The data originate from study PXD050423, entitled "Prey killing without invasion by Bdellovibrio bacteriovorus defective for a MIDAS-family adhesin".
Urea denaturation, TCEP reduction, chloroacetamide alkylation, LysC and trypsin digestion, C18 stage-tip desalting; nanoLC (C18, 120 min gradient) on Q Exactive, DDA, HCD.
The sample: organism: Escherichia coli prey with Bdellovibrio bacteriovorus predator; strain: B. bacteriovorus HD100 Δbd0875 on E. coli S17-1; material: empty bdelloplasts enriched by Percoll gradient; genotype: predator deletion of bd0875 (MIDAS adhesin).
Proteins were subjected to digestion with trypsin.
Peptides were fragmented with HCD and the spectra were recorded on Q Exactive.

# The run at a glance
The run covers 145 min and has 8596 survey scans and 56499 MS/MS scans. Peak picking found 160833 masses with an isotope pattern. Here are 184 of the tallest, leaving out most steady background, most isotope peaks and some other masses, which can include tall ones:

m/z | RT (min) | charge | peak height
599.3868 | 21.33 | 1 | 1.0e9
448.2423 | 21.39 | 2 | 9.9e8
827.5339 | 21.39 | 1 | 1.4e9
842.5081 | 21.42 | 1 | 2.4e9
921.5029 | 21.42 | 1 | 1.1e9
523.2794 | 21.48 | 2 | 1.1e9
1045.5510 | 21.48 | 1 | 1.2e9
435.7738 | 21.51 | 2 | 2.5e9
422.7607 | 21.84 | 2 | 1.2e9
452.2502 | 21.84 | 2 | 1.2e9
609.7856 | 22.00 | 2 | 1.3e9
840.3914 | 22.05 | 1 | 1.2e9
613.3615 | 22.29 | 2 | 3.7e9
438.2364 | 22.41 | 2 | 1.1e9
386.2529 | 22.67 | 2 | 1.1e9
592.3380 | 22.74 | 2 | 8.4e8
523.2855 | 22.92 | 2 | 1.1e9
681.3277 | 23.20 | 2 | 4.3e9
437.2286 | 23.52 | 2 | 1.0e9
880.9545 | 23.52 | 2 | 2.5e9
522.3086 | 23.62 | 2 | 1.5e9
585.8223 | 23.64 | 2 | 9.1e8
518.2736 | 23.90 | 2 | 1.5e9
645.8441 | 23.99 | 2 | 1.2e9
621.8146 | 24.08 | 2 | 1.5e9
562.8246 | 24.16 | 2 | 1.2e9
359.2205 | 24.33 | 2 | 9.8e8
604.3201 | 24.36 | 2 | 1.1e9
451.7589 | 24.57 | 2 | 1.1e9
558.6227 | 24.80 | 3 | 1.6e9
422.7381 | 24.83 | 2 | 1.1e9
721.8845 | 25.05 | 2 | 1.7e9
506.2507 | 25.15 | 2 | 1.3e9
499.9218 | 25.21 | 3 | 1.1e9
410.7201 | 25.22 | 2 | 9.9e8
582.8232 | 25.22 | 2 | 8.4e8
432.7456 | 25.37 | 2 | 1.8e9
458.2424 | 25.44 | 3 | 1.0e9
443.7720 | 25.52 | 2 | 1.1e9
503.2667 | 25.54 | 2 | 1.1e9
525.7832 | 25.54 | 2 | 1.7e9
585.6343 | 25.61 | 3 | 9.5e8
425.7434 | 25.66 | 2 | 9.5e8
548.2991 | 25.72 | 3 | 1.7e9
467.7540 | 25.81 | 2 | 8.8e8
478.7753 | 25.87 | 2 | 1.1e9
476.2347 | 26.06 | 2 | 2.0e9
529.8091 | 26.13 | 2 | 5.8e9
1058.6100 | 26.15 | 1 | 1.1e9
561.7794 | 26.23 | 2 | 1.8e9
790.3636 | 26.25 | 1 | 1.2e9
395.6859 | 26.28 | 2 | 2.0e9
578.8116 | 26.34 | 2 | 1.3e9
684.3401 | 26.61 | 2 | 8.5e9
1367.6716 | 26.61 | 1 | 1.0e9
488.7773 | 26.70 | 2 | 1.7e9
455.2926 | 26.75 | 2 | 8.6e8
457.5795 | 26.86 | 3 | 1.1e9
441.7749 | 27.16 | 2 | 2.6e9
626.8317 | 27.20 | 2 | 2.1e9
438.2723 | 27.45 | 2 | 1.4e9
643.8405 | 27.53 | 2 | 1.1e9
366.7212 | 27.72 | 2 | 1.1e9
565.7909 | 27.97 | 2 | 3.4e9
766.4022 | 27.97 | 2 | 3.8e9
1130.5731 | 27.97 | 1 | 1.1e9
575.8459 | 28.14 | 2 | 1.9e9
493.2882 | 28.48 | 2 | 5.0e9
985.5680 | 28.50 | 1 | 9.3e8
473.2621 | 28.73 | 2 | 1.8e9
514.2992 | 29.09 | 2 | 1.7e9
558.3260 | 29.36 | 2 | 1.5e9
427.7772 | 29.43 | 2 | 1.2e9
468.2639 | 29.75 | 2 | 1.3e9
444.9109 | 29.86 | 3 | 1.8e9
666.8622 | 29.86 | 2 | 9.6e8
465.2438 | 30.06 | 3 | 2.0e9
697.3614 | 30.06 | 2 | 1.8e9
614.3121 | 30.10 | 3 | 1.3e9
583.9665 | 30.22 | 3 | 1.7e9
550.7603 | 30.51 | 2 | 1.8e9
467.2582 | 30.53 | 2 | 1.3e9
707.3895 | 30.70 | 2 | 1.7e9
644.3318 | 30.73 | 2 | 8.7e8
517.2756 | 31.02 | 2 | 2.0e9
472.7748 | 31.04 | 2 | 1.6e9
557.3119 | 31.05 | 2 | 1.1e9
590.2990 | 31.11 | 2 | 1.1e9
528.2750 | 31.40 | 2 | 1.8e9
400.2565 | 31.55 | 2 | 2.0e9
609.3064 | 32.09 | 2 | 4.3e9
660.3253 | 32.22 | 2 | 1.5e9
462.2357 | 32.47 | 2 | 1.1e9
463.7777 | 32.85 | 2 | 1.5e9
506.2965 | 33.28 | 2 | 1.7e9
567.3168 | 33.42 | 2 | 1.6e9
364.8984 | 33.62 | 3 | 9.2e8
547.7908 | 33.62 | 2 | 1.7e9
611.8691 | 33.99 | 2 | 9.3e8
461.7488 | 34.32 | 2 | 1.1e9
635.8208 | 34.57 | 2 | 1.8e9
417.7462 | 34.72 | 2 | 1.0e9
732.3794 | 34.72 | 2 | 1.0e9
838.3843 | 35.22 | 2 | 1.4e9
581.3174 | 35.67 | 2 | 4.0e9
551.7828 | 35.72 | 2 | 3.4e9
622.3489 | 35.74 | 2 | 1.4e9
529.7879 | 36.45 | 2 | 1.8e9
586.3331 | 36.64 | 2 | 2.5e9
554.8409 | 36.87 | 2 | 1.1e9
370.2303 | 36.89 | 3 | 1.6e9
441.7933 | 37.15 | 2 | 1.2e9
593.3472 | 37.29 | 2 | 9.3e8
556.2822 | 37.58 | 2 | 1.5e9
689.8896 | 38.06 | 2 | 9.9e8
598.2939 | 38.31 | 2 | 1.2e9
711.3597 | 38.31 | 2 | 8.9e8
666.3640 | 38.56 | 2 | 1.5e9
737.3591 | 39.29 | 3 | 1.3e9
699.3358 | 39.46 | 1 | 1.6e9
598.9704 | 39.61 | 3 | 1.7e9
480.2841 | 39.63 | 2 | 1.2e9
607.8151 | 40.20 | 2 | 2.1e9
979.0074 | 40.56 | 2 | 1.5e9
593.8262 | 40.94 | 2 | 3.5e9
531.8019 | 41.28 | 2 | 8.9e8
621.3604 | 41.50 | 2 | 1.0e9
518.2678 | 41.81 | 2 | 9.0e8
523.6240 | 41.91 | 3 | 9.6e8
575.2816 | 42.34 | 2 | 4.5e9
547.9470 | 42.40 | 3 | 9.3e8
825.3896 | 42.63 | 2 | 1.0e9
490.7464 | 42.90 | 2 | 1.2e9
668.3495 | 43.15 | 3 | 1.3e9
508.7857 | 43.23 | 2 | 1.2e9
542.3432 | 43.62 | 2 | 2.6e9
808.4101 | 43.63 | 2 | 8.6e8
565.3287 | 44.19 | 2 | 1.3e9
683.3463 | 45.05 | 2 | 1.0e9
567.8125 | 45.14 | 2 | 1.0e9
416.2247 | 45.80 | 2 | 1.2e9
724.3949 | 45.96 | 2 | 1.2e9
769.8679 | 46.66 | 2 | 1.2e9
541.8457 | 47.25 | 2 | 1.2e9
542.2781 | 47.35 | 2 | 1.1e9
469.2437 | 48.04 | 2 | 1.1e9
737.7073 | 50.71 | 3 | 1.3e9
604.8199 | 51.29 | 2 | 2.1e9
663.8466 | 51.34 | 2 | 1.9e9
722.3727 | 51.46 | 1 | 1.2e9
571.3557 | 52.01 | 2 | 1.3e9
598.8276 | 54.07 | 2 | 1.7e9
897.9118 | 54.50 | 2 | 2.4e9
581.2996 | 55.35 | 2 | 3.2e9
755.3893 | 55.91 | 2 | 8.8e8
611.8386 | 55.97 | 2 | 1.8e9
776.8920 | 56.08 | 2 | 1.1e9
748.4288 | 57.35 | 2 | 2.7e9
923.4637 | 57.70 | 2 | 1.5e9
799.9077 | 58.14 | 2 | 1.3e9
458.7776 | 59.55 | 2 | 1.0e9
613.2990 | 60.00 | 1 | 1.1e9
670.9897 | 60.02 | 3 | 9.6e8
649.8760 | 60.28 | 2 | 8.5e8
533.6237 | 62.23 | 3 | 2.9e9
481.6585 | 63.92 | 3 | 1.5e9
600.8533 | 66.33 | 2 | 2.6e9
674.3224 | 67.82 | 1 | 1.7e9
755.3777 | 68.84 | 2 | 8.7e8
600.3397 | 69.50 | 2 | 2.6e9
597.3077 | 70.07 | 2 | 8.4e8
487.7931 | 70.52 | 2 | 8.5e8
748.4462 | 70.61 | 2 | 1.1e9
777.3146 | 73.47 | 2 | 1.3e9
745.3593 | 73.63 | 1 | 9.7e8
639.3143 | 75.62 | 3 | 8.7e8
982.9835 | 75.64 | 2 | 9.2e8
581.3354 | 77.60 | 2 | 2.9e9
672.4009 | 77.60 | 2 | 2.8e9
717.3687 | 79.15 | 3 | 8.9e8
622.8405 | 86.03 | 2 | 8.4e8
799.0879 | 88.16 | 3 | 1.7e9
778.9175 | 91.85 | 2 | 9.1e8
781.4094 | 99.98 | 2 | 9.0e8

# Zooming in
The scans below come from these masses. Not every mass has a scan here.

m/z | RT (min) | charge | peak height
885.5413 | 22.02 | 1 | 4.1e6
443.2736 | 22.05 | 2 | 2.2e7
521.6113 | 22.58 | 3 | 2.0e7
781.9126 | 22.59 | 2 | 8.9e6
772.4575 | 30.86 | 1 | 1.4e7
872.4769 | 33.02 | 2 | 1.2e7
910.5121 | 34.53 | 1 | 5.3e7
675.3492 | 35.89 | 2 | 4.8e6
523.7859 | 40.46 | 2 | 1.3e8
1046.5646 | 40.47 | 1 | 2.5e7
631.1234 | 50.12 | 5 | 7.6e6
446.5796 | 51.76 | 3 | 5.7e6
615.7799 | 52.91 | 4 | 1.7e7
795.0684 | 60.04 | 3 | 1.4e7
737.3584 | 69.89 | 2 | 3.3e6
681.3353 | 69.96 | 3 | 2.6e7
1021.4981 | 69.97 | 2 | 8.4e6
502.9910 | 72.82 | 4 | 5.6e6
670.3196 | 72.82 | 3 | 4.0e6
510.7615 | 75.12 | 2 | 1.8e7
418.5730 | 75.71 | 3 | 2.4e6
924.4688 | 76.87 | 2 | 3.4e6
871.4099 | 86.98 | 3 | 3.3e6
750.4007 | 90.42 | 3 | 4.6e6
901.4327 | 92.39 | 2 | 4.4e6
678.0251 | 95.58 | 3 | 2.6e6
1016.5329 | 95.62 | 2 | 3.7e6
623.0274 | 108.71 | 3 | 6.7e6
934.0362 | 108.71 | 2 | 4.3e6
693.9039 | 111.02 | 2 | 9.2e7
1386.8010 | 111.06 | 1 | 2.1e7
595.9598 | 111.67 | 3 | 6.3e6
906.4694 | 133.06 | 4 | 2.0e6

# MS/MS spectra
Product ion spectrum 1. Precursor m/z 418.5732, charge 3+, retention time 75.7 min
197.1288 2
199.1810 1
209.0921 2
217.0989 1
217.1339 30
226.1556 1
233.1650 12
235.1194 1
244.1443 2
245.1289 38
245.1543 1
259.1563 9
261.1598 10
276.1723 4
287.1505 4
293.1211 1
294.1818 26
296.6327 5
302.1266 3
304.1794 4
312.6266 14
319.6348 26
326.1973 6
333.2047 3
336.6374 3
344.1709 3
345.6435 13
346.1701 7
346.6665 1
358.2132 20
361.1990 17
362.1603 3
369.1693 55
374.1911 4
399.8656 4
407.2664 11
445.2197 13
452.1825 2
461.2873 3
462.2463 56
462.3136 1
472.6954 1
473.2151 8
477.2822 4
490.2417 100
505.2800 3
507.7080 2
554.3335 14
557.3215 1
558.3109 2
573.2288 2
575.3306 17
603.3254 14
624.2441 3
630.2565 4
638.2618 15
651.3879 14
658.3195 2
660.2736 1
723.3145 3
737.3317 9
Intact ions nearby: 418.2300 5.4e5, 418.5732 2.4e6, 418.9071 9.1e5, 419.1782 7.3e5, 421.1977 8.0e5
Rank 1: RFGELPFLFK
Confidence: 99%
Annotation: 276.1723 = y2-H2O, 287.1505 = b2-NH3, 294.1818 = y2, 304.1794 = b2, 326.1973 = y5++, 333.2047 = a3, 344.1709 = b3-NH3, 358.2132 = int. LPF, 361.1990 = b3, 407.2664 = y3, 462.2463 = a4, 473.2151 = b4-NH3, 490.2417 = b4, 505.2800 = int. PFLF, 554.3335 = y4, 575.3306 = a5, 603.3254 = b5, 651.3879 = y5

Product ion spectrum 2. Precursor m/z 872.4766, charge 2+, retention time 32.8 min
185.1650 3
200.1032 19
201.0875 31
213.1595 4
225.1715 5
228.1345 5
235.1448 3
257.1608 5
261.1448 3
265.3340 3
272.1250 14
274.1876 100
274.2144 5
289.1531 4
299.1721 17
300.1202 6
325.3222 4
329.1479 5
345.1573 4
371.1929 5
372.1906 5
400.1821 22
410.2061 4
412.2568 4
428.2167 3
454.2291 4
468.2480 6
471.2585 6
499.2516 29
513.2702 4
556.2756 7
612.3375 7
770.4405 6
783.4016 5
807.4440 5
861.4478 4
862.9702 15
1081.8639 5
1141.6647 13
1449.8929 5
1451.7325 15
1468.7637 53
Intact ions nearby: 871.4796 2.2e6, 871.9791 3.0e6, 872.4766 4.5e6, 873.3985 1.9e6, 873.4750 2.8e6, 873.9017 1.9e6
Rank 1: AEAGVALGATRVIYPAGQ
Confidence: 75%
Annotation: 201.0875 = b2, 228.1345 = int. AGV, 272.1250 = b3, 299.1721 = int. AGVA, 329.1479 = b4, 372.1906 = y4, 410.2061 = b5-H2O, 428.2167 = b5, 471.2585 = a6, 499.2516 = b6, 612.3375 = b7

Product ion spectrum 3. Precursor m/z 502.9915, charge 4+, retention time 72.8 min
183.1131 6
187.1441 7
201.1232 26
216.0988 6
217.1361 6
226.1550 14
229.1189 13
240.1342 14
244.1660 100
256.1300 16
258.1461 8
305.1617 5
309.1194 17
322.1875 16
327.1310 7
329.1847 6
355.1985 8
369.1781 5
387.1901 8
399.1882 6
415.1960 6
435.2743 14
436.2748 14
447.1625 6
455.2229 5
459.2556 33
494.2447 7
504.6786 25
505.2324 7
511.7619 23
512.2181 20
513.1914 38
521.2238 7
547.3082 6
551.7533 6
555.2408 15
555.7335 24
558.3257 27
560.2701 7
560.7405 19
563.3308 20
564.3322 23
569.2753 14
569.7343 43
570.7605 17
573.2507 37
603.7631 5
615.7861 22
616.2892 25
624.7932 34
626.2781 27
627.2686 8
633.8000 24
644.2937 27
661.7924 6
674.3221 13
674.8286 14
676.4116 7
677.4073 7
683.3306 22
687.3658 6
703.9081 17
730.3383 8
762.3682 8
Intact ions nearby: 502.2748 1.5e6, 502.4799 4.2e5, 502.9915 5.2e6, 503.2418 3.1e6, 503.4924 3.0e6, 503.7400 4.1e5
Rank 1: KEEDAAVEDLLAEVSQPK with a calcium ion in place of two protons (+37.947 Da) (unlocalised)
Confidence: 90%
Annotation: 201.1232 = int. VE-CO, 216.0988 = int. SQ, 226.1550 = y2-H2O, 229.1189 = int. VE, 240.1342 = b2-H2O, 244.1660 = y2, 258.1461 = b2, 355.1985 = y3-NH3, 369.1781 = b3-H2O, 387.1901 = b3, 459.2556 = y4, 504.6786 = b9-NH3++, 513.1914 = b9++, 555.2408 = b5-H2O, 558.3257 = y5, 560.2701 = y10-H2O++, 569.2753 = y10++, 569.7343 = b10++, 573.2507 = b5, 624.7932 = y11-H2O++, 626.2781 = b11++, 627.2686 = b6-NH3, 633.8000 = y11++, 644.2937 = b6, 661.7924 = b12++, 674.3221 = y12-H2O++, 674.8286 = y12-NH3++, 683.3306 = y12++, 687.3658 = y6

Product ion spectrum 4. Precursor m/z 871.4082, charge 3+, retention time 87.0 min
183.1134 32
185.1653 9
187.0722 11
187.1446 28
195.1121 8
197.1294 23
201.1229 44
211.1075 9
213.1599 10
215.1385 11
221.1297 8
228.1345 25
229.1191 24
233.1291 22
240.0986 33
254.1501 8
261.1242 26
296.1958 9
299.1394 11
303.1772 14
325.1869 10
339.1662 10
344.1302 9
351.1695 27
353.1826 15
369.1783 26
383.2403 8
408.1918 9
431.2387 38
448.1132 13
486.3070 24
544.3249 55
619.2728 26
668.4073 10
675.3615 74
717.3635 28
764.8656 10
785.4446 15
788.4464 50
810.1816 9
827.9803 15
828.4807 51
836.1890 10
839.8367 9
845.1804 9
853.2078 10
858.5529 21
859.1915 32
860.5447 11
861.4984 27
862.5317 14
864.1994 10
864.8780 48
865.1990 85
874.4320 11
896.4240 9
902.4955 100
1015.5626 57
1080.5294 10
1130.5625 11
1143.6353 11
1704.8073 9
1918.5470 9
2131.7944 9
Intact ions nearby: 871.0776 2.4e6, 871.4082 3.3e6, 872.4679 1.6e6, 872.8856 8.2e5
Rank 1: EVASLC[Carbamidomethyl]DGDTFSGEQLNLMLQQR as its M+1 isotope
Confidence: 90%
Annotation: 201.1229 = a2, 211.1075 = b2-H2O, 229.1191 = b2, 303.1772 = y2, 369.1783 = b4-H2O, 431.2387 = y3, 448.1132 = int. C[Carbamidomethyl]DGD, 544.3249 = y4, 675.3615 = y5, 788.4464 = y6, 902.4955 = y7, 1015.5626 = y8, 1143.6353 = y9

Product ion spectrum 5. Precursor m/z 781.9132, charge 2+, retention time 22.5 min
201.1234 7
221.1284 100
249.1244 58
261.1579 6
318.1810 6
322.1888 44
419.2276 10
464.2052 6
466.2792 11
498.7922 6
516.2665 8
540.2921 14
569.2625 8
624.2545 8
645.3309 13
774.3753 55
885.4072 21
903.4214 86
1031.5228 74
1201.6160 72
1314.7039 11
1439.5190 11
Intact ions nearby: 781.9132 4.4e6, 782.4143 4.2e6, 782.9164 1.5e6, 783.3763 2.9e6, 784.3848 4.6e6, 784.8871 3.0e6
Rank 1: TFIGIKEEEINNR
Confidence: 99%
Annotation: 221.1284 = a2, 249.1244 = b2, 261.1579 = int. FI, 318.1810 = int. FIG, 322.1888 = b6-NH3++, 419.2276 = b4, 516.2665 = y8++, 645.3309 = y5, 774.3753 = y6, 885.4072 = y7-H2O, 903.4214 = y7, 1031.5228 = y8, 1201.6160 = y10, 1314.7039 = y11

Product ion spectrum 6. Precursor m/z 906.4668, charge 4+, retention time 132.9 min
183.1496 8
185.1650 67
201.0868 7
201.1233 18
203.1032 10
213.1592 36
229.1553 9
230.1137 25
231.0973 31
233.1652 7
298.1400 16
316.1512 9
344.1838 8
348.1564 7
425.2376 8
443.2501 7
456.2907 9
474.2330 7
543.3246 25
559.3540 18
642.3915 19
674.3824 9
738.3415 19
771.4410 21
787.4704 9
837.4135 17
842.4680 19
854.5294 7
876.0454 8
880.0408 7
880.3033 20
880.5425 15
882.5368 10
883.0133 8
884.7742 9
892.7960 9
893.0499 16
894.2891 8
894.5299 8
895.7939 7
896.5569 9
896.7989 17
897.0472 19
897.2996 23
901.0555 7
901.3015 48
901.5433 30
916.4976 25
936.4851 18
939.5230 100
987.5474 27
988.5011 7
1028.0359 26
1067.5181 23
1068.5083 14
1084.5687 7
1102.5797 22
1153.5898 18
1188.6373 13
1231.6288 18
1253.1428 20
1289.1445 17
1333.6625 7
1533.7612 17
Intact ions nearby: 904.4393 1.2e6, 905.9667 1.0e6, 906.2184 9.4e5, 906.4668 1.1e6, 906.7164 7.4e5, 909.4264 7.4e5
Rank 1: IVTEIFDEVAEAHLIQPTFITEYPAEVSPLAR and an aluminium ion in place of three protons (+23.958 Da), position not fixed by the fragments
Confidence: 40%
Annotation: 185.1650 = a2, 213.1592 = b2, 298.1400 = int. PAE, 316.1512 = int. EVS, 425.2376 = b4-H2O, 443.2501 = b4, 456.2907 = y4, 474.2330 = int. QPTF, 543.3246 = y5, 642.3915 = y6, 771.4410 = y7, 842.4680 = y8, 892.7960 = y24+++, 939.5230 = y9, 1084.5687 = y10-H2O, 1102.5797 = y10, 1153.5898 = y20++, 1289.1445 = y23++, 1333.6625 = b23-H2O++

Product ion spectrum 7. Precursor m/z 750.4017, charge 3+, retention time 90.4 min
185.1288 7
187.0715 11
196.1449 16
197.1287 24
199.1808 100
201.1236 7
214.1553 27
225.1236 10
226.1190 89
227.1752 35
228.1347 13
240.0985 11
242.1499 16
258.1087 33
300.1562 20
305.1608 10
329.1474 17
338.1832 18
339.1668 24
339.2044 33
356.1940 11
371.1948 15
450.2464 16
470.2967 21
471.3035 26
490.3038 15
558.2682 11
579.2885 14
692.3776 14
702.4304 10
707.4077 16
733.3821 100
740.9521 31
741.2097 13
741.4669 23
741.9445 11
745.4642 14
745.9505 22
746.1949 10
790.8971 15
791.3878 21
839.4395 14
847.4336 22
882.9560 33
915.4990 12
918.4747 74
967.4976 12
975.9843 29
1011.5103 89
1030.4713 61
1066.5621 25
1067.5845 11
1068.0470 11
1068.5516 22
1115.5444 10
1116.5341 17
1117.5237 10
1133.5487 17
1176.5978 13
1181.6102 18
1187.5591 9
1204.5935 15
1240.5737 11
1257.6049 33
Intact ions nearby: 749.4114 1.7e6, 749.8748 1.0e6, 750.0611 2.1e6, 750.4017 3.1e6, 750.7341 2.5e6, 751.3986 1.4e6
Rank 1: IIADAAIDAGRDVQFIEQFR as its M+1 isotope
Confidence: 99%
Annotation: 185.1288 = int. IA, 187.0715 = int. AD, 199.1808 = a2, 227.1752 = b2, 228.1347 = int. VQ, 240.0985 = int. EQ-H2O, 258.1087 = int. EQ, 300.1562 = int. IAD, 305.1608 = y2-NH3, 329.1474 = int. ADAA, 371.1948 = int. IEQ, 450.2464 = y3, 579.2885 = y4, 692.3776 = y5, 733.3821 = y12++, 790.8971 = y13++, 839.4395 = y6, 847.4336 = y14++, 882.9560 = y15++, 918.4747 = y16++, 967.4976 = y7, 975.9843 = y17++, 1011.5103 = y18++, 1066.5621 = y8, 1067.5845 = b11, 1068.0470 = y19++, 1068.5516 = y19++ M+1

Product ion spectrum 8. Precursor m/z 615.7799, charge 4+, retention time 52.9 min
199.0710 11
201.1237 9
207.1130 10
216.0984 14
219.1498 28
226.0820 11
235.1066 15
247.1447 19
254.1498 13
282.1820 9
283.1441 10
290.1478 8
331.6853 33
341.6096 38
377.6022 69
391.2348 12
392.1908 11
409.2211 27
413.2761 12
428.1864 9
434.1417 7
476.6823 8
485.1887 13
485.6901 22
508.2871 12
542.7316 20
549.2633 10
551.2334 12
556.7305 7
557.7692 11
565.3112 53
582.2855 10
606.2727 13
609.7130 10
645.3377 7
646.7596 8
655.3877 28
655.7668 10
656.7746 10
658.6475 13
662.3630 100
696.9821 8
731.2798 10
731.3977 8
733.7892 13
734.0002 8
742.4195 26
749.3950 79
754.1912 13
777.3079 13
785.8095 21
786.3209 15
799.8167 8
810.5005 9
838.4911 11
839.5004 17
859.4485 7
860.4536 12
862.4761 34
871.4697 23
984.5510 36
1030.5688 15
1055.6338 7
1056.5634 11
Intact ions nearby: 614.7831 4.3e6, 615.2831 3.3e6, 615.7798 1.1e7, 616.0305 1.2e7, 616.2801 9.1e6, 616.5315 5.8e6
Rank 1: NEQDGGDLVYFQGHISPGVYAR with a calcium ion in place of two protons (+37.947 Da); the site is not settled
Confidence: 40%
Annotation: 216.0984 = a2, 226.0820 = b2-H2O, 254.1498 = int. PGV, 331.6853 = y6++, 392.1908 = y3-NH3, 409.2211 = y3, 508.2871 = y4, 565.3112 = y5, 645.3377 = y6-NH3, 658.6475 = y18+++, 662.3630 = y6, 696.9821 = y19+++, 731.3977 = y7-H2O, 749.3950 = y7, 754.1912 = b7, 799.8167 = b14++, 862.4761 = y8, 1056.5634 = y10

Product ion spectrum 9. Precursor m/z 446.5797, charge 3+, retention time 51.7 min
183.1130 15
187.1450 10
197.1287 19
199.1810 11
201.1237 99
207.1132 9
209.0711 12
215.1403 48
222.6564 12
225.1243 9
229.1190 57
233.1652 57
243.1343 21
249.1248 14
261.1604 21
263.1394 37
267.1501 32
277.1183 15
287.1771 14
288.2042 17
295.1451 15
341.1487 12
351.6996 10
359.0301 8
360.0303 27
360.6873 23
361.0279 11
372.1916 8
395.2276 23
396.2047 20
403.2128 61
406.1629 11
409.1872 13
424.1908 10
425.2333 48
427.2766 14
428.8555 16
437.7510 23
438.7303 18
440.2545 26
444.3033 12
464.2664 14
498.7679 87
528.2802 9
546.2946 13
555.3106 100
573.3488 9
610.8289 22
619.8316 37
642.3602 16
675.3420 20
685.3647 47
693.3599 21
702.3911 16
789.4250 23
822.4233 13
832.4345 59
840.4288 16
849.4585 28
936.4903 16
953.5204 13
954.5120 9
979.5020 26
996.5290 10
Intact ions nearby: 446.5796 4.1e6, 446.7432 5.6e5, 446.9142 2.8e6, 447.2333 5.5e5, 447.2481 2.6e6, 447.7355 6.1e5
Rank 1: VELFFEEIRR
Confidence: 99%
Annotation: 201.1237 = a2, 215.1403 = int. EL-CO, 222.6564 = y3++, 225.1243 = int. EL-H2O, 229.1190 = b2, 233.1652 = int. LF-CO, 243.1343 = int. EL, 249.1248 = int. FE-CO, 261.1604 = int. LF, 267.1501 = int. FF-CO, 277.1183 = int. FE, 287.1771 = y4++, 295.1451 = int. FF, 351.6996 = y5++, 406.1629 = int. FEE, 424.1908 = int. FFE, 425.2333 = y6++, 427.2766 = y3-NH3, 444.3033 = y3, 498.7679 = y7++, 528.2802 = int. EEIR, 555.3106 = y8++, 573.3488 = y4, 610.8289 = y9-H2O++, 619.8316 = y9++, 685.3647 = y5-NH3, 702.3911 = y5, 832.4345 = y6-NH3, 849.4585 = y6, 979.5020 = y7-NH3, 996.5290 = y7

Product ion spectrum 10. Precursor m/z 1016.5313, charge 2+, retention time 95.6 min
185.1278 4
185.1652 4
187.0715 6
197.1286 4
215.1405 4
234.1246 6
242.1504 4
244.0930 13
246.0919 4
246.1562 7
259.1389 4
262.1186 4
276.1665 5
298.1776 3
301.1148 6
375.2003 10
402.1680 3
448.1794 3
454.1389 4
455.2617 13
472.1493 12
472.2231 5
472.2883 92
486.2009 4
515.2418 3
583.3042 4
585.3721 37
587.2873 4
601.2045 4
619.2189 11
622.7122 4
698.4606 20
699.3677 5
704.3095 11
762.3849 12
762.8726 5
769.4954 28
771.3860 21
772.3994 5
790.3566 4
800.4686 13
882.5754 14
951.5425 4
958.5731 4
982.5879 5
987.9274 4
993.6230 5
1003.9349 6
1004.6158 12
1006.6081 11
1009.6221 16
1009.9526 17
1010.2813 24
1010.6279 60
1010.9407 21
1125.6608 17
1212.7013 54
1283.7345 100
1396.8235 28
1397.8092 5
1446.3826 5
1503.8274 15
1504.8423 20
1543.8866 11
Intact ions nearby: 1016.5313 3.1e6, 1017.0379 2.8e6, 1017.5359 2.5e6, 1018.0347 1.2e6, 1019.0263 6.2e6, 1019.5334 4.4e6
Rank 1: GMGENFIASDQLALLPVTR
Confidence: 99%
Annotation: 185.1278 = int. IA, 187.0715 = int. GE, 197.1286 = int. PV, 234.1246 = int. NF-CO, 242.1504 = int. QL, 244.0930 = int. EN, 246.0919 = b3, 259.1389 = y2-NH3, 262.1186 = int. NF, 276.1665 = y2, 298.1776 = int. PVT, 301.1148 = int. GEN, 375.2003 = int. NFI, 455.2617 = y4-NH3, 472.1493 = b5-NH3, 472.2883 = y4, 585.3721 = y5, 619.2189 = b6-NH3, 698.4606 = y6, 769.4954 = y7, 882.5754 = y8, 993.6230 = y9-NH3, 1010.6279 = y9, 1125.6608 = y10, 1212.7013 = y11, 1283.7345 = y12, 1396.8235 = y13, 1543.8866 = y14

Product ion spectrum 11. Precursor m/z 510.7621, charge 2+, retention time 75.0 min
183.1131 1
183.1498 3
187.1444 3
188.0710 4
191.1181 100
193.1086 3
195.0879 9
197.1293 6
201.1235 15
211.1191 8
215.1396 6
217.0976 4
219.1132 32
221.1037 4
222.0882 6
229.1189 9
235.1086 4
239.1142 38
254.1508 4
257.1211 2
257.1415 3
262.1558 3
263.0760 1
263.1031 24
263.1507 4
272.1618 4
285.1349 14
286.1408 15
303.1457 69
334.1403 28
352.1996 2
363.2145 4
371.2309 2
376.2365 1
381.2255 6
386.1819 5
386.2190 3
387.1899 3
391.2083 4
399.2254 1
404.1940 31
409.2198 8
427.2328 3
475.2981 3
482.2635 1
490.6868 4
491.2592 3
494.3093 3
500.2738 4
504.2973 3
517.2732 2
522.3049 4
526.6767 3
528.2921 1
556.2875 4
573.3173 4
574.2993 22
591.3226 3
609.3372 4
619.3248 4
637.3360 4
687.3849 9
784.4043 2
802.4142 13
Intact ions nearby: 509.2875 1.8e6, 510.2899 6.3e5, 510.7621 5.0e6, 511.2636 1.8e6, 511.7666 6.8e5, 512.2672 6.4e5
Rank 1: AFDLGITHF
Confidence: 99%
Annotation: 187.1444 = int. IT-CO, 191.1181 = a2, 197.1293 = int. IT-H2O, 201.1235 = int. DL-CO, 211.1191 = int. TH-CO, 215.1396 = int. IT, 219.1132 = b2, 221.1037 = int. TH-H2O, 229.1189 = int. DL, 235.1086 = int. FD-CO, 239.1142 = int. TH, 254.1508 = int. GIT-H2O, 263.1031 = int. FD, 272.1618 = int. GIT, 285.1349 = y2-H2O, 286.1408 = int. DLG, 303.1457 = y2, 334.1403 = b3, 352.1996 = int. ITH, 386.1819 = y3-H2O, 399.2254 = int. DLGI, 404.1940 = y3, 409.2198 = int. GITH, 517.2732 = y4, 556.2875 = y5-H2O, 574.2993 = y5, 687.3849 = y6, 784.4043 = y7-H2O, 802.4142 = y7

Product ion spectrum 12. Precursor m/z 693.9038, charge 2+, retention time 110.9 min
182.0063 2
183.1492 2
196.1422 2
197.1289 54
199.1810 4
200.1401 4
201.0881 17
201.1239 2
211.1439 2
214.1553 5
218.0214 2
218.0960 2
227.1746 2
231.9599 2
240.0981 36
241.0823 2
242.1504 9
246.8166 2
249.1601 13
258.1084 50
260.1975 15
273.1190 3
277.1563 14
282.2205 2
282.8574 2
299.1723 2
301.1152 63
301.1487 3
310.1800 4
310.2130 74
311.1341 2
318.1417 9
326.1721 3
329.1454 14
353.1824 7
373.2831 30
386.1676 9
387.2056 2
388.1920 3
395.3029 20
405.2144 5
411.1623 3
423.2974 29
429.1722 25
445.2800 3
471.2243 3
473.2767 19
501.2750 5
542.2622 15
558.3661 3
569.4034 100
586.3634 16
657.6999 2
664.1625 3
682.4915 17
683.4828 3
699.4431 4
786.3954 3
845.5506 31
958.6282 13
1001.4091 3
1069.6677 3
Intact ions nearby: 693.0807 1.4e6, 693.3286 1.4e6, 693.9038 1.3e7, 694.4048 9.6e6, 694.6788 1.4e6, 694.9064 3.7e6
Rank 1: [Carbamyl]-GAEQIYIPVLIK
Confidence: 85%
Annotation: 260.1975 = y2, 273.1190 = a3, 301.1152 = b3, 310.2130 = int. IPV, 311.1341 = int. AEQ-H2O, 329.1454 = int. AEQ, 373.2831 = y3, 405.2144 = int. QIY, 411.1623 = b4-H2O, 423.2974 = int. IPVL, 429.1722 = b4, 473.2767 = int. YIPV, 542.2622 = b5, 569.4034 = y5, 682.4915 = y6, 845.5506 = y7, 958.6282 = y8, 1069.6677 = y9-NH3

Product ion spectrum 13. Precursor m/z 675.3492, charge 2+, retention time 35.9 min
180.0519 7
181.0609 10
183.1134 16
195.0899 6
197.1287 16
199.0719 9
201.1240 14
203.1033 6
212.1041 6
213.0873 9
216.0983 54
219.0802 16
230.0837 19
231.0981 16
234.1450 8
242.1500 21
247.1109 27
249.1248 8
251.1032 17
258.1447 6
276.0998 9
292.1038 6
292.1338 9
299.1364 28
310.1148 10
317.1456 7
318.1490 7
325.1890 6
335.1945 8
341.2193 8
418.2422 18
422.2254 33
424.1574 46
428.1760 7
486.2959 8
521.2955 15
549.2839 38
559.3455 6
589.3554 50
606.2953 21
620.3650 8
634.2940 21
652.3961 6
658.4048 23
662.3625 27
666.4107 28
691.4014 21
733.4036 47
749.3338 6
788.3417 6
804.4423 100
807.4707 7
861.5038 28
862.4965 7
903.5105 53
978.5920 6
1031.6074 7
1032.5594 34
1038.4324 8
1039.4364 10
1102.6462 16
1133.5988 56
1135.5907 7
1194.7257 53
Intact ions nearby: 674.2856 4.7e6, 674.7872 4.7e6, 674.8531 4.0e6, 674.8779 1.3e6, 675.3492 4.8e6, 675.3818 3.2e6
Rank 1: SQTEVAAIMGVSR as its M+1 isotope
Confidence: 99%
Annotation: 199.0719 = b2-NH3, 216.0983 = b2, 242.1500 = int. VAA, 299.1364 = b3-H2O, 317.1456 = b3, 418.2422 = y4, 428.1760 = b4-H2O, 549.2839 = y5, 662.3625 = y6, 733.4036 = y7, 804.4423 = y8, 903.5105 = y9, 1032.5594 = y10, 1133.5988 = y11

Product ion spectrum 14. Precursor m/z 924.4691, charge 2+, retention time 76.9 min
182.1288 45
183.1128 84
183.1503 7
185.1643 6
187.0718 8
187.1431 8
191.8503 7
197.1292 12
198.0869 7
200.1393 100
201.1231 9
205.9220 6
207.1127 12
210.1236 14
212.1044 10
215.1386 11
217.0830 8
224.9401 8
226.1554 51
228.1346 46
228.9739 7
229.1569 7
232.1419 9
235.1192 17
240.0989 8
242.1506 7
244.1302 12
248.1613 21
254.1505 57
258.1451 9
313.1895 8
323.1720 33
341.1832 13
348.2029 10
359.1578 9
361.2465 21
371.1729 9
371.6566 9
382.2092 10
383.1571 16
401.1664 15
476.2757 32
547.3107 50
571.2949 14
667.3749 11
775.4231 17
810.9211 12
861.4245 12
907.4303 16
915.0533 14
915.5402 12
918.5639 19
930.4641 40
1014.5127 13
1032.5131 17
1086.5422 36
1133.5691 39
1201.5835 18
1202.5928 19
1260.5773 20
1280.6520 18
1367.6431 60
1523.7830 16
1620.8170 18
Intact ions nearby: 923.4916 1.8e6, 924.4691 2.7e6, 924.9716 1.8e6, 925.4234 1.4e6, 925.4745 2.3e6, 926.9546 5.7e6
Rank 1: QVPGVSFTEQEVADLTK
Confidence: 99%
Annotation: 187.0718 = int. AD, 187.1431 = int. LT-CO, 197.1292 = int. VP, 200.1393 = a2, 210.1236 = b2-H2O, 215.1386 = int. LT, 228.1346 = b2, 244.1302 = int. GVS, 248.1613 = y2, 254.1505 = int. VPG, 341.1832 = int. PGVS, 359.1578 = int. TEQ, 361.2465 = y3, 382.2092 = b4, 476.2757 = y4, 547.3107 = y5, 775.4231 = y7, 810.9211 = y15++, 1014.5127 = y9-H2O, 1032.5131 = y9, 1133.5691 = y10, 1202.5928 = b11, 1280.6520 = y11, 1523.7830 = y14, 1620.8170 = y15

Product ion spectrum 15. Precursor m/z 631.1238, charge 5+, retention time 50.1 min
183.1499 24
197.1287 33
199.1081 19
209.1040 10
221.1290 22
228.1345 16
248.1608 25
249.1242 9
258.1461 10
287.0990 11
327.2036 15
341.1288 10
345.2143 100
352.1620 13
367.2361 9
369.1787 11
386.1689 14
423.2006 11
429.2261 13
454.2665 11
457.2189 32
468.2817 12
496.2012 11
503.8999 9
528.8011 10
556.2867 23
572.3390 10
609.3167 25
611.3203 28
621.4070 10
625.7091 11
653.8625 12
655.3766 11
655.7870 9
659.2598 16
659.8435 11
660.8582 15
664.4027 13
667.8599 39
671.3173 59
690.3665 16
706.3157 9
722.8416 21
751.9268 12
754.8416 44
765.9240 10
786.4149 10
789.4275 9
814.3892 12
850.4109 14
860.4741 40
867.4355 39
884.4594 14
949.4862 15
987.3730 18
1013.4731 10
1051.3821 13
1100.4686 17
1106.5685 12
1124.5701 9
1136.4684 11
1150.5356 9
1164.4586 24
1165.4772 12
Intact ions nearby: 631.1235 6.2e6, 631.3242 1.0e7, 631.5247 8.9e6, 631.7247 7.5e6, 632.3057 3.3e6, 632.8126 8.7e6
Rank 1: TFAHVDPVKEPIPVIPTC[Carbamidomethyl]HYMM[Oxidation]GGIPTK
Confidence: 55%
Other candidates: TFAHVDPVKEPIPVIPTC[Carbamidomethyl]HYM[Oxidation]MGGIPTK (45%)
The fragments leave the site open.
Annotation under the best match: 197.1287 = int. PV, 199.1081 = int. PT, 209.1040 = int. AH, 221.1290 = a2, 228.1345 = int. GGI, 248.1608 = y2, 249.1242 = b2, 258.1461 = int. KE, 327.2036 = y3-H2O, 345.2143 = y3, 352.1620 = int. HVD, 423.2006 = int. AHVD, 429.2261 = a4, 454.2665 = int. PVKE, 457.2189 = b4, 468.2817 = int. KEPI, 496.2012 = int. PTC[Carbamidomethyl]H, 556.2867 = b5, 572.3390 = y6, 611.3203 = b11++, 655.3766 = y7-CH4SO, 655.7870 = y11++, 659.2598 = int. PTC[Carbamidomethyl]HY, 664.4027 = int. PVKEPI, 667.8599 = b12++, 671.3173 = b6, 706.3157 = y12++, 722.8416 = y13-CH4SO++, 754.8416 = y13++, 765.9240 = b14++, 786.4149 = y8-CH4SO, 850.4109 = y8, 867.4355 = b8, 949.4862 = y9-CH4SO, 1013.4731 = y9, 1106.5685 = b10-H2O, 1124.5701 = b10, 1150.5356 = y10

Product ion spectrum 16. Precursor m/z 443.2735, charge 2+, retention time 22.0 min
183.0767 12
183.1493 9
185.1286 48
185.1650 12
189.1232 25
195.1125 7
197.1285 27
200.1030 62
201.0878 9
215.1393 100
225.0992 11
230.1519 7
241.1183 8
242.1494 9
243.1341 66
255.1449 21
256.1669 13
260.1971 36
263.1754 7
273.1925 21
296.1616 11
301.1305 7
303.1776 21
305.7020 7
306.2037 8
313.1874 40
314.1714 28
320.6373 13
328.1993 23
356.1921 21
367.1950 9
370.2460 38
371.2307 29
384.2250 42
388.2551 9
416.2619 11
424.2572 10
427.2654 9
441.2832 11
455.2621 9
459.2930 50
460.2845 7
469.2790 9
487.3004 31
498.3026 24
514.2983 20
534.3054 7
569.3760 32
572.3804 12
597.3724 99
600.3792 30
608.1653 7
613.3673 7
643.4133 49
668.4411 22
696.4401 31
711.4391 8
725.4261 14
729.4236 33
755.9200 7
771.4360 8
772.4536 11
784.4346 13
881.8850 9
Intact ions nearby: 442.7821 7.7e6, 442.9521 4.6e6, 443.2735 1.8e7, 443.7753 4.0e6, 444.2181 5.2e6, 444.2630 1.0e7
Rank 1: LEAIAQIK
Confidence: 99%
Annotation: 215.1393 = a2, 230.1519 = y4++, 243.1341 = b2, 256.1669 = int. AIA, 260.1971 = y2, 296.1616 = b3-H2O, 313.1874 = int. IAQ, 314.1714 = b3, 370.2460 = y3-H2O, 371.2307 = y3-NH3, 384.2250 = int. AIAQ, 388.2551 = y3, 441.2832 = y4-H2O, 459.2930 = y4, 572.3804 = y5, 643.4133 = y6, 772.4536 = y7

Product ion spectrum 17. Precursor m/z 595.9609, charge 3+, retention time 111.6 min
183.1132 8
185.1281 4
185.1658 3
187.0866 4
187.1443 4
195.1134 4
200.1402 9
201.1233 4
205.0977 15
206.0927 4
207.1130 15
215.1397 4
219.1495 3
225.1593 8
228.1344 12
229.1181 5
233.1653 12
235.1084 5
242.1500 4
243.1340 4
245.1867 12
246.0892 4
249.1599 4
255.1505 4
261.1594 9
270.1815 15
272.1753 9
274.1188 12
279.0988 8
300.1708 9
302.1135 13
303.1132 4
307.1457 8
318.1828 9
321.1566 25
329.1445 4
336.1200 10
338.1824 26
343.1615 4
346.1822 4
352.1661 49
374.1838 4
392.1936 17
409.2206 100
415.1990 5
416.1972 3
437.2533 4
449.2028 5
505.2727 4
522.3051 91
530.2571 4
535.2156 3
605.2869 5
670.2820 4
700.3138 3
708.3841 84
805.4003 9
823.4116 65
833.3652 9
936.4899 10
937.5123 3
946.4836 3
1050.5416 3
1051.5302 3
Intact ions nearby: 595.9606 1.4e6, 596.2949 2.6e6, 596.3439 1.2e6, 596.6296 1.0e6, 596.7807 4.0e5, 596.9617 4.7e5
Rank 1: VGLYDGMNLDWLAYR
Confidence: 99%
Annotation: 185.1281 = int. LA, 200.1402 = int. NL-CO, 201.1233 = int. LD-CO, 207.1130 = int. AY-CO, 228.1344 = int. NL, 229.1181 = int. LD, 235.1084 = int. AY, 246.0892 = int. MN, 270.1815 = b3, 272.1753 = int. WL-CO, 274.1188 = int. DW-CO, 279.0988 = int. YD, 300.1708 = int. WL, 302.1135 = int. DW, 303.1132 = int. GMN, 321.1566 = y2-NH3, 336.1200 = int. YDG, 338.1824 = y2, 343.1615 = int. NLD, 346.1822 = y5-NH3++, 392.1936 = y3-NH3, 409.2206 = y3, 415.1990 = int. LDW, 416.1972 = int. GMNL, 449.2028 = int. GLYD, 505.2727 = y4-NH3, 522.3051 = y4, 530.2571 = b5-H2O, 708.3841 = y5, 805.4003 = y6-H2O, 823.4116 = y6, 936.4899 = y7, 1050.5416 = y8

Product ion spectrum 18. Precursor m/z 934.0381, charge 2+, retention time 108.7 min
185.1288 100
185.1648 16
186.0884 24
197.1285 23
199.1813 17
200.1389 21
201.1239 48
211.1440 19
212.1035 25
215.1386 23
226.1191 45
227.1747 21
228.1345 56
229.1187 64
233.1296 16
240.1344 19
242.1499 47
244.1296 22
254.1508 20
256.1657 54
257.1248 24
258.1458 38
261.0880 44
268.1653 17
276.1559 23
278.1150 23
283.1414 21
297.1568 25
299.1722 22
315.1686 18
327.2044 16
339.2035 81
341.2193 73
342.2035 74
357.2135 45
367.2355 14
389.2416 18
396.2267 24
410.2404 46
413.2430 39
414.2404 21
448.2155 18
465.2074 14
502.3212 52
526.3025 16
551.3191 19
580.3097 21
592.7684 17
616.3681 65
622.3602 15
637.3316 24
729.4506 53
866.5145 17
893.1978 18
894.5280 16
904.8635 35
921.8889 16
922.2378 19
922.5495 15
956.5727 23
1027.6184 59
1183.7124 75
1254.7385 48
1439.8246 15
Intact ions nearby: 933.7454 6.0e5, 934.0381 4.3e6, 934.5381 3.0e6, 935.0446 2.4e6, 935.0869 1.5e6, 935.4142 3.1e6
Rank 1: ALATAGQAGVANLLNLIEK
Confidence: 99%
Annotation: 185.1288 = b2, 226.1191 = int. ATA-H2O, 228.1345 = int. AGV, 244.1296 = int. ATA, 256.1657 = b3, 257.1248 = int. AGQ, 258.1458 = y2-H2O, 276.1559 = y2, 299.1722 = int. ANL, 339.2035 = b4-H2O, 341.2193 = int. NLL, 357.2135 = b4, 389.2416 = y3, 410.2404 = b5-H2O, 502.3212 = y4, 616.3681 = y5, 729.4506 = y6, 956.5727 = y8, 1027.6184 = y9, 1183.7124 = y11, 1254.7385 = y12, 1439.8246 = y14

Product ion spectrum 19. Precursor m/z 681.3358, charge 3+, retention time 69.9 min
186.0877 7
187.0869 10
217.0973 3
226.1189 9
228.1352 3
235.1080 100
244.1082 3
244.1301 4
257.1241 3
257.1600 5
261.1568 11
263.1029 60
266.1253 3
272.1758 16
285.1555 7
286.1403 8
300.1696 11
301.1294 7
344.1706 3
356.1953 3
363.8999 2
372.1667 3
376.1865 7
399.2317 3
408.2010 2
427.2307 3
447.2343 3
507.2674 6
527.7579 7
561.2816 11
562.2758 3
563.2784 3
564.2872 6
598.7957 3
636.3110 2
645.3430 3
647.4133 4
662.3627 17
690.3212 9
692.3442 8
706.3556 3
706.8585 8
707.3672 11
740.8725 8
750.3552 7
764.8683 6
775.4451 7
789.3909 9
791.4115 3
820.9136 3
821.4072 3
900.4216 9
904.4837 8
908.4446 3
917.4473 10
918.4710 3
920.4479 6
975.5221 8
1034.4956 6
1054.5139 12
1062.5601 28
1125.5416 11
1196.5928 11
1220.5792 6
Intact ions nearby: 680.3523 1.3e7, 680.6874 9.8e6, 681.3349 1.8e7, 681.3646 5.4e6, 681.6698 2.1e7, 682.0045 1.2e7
Rank 1: DFLWGGAVAAHQVEGGWNK
Confidence: 99%
Annotation: 186.0877 = int. GGA, 228.1352 = int. QV, 235.1080 = a2, 244.1082 = int. WG, 244.1301 = y2-NH3, 261.1568 = y2, 263.1029 = b2, 266.1253 = int. HQ, 272.1758 = int. LW-CO, 285.1555 = int. GGAV, 286.1403 = int. VEG, 300.1696 = int. LW, 301.1294 = int. WN, 372.1667 = int. WGGA, 376.1865 = b3, 408.2010 = int. AAHQ, 447.2343 = y3, 527.7579 = y9++, 561.2816 = y5, 562.2758 = b4, 563.2784 = b11++, 598.7957 = y11++, 690.3212 = y6, 740.8725 = y15++, 789.3909 = y7, 900.4216 = y8-NH3, 917.4473 = b9, 1054.5139 = y9, 1125.5416 = b11, 1196.5928 = y11

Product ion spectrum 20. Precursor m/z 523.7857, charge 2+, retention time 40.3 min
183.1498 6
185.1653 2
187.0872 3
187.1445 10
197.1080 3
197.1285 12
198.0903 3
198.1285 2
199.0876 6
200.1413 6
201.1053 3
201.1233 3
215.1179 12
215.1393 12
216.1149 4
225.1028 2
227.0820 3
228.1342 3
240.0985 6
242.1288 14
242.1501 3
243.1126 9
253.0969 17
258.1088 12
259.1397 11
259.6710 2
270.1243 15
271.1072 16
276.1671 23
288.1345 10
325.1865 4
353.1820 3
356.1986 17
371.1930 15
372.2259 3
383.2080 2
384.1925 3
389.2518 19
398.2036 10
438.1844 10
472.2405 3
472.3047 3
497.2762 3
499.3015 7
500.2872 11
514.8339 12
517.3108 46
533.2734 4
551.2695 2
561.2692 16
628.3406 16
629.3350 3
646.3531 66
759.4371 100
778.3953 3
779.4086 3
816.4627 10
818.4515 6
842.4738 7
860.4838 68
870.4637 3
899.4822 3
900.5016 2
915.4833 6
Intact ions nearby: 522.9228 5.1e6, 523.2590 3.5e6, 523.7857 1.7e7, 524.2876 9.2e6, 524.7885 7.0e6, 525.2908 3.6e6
Rank 1: WTIEQITR
Confidence: 99%
Annotation: 187.1445 = int. TI-CO, 197.1285 = int. TI-H2O, 215.1393 = int. TI, 240.0985 = int. EQ-H2O, 242.1501 = int. QI, 258.1088 = int. EQ, 259.1397 = y2-NH3, 270.1243 = b2-H2O, 276.1671 = y2, 288.1345 = b2, 353.1820 = int. IEQ-H2O, 371.1930 = int. IEQ, 372.2259 = y3-NH3, 383.2080 = b3-H2O, 389.2518 = y3, 472.2405 = int. TIEQ, 499.3015 = y4-H2O, 500.2872 = y4-NH3, 517.3108 = y4, 628.3406 = y5-H2O, 646.3531 = y5, 759.4371 = y6, 842.4738 = y7-H2O, 860.4838 = y7

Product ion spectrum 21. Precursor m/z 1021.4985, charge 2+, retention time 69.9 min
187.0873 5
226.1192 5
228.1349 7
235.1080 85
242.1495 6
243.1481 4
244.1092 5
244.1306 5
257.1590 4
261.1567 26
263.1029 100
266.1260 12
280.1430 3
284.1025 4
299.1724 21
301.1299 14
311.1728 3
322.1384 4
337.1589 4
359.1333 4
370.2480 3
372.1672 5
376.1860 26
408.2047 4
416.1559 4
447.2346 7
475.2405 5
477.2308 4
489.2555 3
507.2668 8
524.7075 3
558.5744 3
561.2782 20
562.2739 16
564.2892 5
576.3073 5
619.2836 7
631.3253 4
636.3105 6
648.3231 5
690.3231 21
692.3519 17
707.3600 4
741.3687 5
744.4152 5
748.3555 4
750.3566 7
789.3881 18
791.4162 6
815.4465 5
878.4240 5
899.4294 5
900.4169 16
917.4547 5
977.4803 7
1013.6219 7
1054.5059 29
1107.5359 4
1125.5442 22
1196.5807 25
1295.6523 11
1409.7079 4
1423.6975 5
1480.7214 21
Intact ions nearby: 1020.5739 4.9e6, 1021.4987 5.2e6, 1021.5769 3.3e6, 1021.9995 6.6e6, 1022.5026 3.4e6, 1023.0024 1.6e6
Same neutral mass as scan 19, in a different charge state and at about the same time. Shared peaks include scan 19's b11, y2, y3, y5, y6, y7, y9 and y11.
Rank 1: DFLWGGAVAAHQVEGGWNK
Confidence: 99%
Annotation: 228.1349 = int. QV, 235.1080 = a2, 242.1495 = int. AVA, 244.1092 = int. WG, 244.1306 = y2-NH3, 261.1567 = y2, 263.1029 = b2, 266.1260 = int. HQ, 280.1430 = int. AAH, 299.1724 = int. GAVA, 301.1299 = int. WN, 337.1589 = int. AHQ, 372.1672 = int. WGGA, 376.1860 = b3, 447.2346 = y3, 561.2782 = y5, 562.2739 = b4, 619.2836 = b5, 648.3231 = y12++, 690.3231 = y6, 741.3687 = b14++, 789.3881 = y7, 899.4294 = b9-H2O, 900.4169 = y8-NH3, 917.4547 = b9, 1054.5059 = y9, 1107.5359 = b11-H2O, 1125.5442 = b11, 1196.5807 = y11, 1295.6523 = y12, 1423.6975 = y14, 1480.7214 = y15

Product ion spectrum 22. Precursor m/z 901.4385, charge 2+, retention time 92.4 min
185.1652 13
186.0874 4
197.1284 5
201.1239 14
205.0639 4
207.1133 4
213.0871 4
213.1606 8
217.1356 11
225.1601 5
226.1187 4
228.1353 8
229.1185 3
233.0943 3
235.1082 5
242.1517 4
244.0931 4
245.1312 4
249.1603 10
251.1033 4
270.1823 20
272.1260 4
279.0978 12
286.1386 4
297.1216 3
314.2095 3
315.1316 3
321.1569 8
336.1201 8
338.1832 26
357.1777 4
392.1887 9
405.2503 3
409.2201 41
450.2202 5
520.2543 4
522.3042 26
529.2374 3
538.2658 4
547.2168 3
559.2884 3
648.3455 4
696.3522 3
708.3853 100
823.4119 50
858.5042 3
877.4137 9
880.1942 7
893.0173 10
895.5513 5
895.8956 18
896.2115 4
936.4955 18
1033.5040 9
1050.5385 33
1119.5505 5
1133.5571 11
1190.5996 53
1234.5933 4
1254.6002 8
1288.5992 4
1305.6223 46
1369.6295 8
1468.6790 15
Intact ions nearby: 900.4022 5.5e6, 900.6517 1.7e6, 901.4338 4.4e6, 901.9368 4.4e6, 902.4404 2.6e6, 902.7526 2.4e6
Relative to scan 17, this peptide measures about 16.00 Da heavier. Recurring here: scan 17's b3, y2, y3, y4, y5, y6, y7 and y8.
Rank 1: VGLYDGM[Oxidation]NLDWLAYR
Confidence: 98%
Annotation: 201.1239 = int. LD-CO, 205.0639 = int. GM[Oxidation], 207.1133 = int. AY-CO, 228.1353 = int. NL, 229.1185 = int. LD, 235.1082 = int. AY, 251.1033 = int. YD-CO, 270.1823 = b3, 279.0978 = int. YD, 321.1569 = y2-NH3, 336.1201 = int. YDG, 338.1832 = y2, 409.2201 = y3, 522.3042 = y4, 708.3853 = y5, 823.4119 = y6, 936.4955 = y7, 1033.5040 = y8-NH3, 1050.5385 = y8, 1190.5996 = y10-CH4SO, 1254.6002 = y10, 1305.6223 = y11-CH4SO, 1369.6295 = y11

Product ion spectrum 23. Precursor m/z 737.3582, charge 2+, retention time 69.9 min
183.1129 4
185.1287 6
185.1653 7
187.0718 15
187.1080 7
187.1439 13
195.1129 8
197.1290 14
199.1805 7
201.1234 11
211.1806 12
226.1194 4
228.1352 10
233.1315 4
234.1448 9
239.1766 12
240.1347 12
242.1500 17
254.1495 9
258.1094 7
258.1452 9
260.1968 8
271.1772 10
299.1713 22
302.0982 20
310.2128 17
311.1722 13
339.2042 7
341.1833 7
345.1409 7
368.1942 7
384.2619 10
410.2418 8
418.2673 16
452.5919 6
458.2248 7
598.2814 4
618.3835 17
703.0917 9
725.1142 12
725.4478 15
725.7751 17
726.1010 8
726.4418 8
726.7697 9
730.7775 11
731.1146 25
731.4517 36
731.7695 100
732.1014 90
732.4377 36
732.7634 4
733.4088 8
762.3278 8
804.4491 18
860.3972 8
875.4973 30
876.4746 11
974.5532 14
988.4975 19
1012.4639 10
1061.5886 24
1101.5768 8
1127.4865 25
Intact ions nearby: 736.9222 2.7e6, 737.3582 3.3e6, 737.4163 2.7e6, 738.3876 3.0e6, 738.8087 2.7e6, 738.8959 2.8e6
Rank 1: GEDALIIYDDLSK and a sodium ion in place of a proton (+21.982 Da), position not fixed by the fragments
Confidence: 40%
Annotation: 187.0718 = b2, 234.1448 = y2, 302.0982 = b3, 762.3278 = y6, 988.4975 = y8, 1012.4639 = b9, 1101.5768 = y9, 1127.4865 = b10

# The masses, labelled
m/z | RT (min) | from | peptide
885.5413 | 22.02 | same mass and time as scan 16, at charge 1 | LEAIAQIK
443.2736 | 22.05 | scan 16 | LEAIAQIK
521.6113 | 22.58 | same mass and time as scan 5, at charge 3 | TFIGIKEEEINNR
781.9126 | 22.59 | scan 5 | TFIGIKEEEINNR
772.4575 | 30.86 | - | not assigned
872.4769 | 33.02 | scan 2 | AEAGVALGATRVIYPAGQ (uncertain)
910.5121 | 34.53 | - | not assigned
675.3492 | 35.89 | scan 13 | SQTEVAAIMGVSR as its M+1 isotope
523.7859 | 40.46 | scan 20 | WTIEQITR
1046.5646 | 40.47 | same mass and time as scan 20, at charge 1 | WTIEQITR
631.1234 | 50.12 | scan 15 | TFAHVDPVKEPIPVIPTC[Carbamidomethyl]HYMM[Oxidation]GGIPTK (site uncertain)
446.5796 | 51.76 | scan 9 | VELFFEEIRR
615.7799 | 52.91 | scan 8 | NEQDGGDLVYFQGHISPGVYAR and a calcium ion in place of two protons (+37.947 Da), position not fixed by the fragments (only a guess)
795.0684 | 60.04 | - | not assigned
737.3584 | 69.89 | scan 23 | GEDALIIYDDLSK, carrying a sodium ion in place of a proton (+21.982 Da) at an undetermined site (only a guess)
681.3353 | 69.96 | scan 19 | DFLWGGAVAAHQVEGGWNK
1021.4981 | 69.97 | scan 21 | DFLWGGAVAAHQVEGGWNK
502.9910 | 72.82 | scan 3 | KEEDAAVEDLLAEVSQPK, carrying a calcium ion in place of two protons (+37.947 Da) at an undetermined site
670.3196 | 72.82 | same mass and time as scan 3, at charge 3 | KEEDAAVEDLLAEVSQPK and a calcium ion in place of two protons (+37.947 Da), position not fixed by the fragments
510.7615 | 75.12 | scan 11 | AFDLGITHF
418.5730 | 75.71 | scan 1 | RFGELPFLFK
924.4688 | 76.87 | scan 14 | QVPGVSFTEQEVADLTK
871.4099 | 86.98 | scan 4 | EVASLC[Carbamidomethyl]DGDTFSGEQLNLMLQQR as its M+1 isotope
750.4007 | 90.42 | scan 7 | IIADAAIDAGRDVQFIEQFR as its M+1 isotope
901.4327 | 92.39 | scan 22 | VGLYDGM[Oxidation]NLDWLAYR
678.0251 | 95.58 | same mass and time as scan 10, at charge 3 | GMGENFIASDQLALLPVTR
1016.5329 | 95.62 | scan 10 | GMGENFIASDQLALLPVTR
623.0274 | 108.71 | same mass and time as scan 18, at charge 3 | ALATAGQAGVANLLNLIEK
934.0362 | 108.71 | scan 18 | ALATAGQAGVANLLNLIEK
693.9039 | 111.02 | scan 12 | [Carbamyl]-GAEQIYIPVLIK
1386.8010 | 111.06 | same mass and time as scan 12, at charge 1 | [Carbamyl]-GAEQIYIPVLIK
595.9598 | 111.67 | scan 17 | VGLYDGMNLDWLAYR
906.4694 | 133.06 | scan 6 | IVTEIFDEVAEAHLIQPTFITEYPAEVSPLAR and an aluminium ion in place of three protons (+23.958 Da), position not fixed by the fragments (only a guess)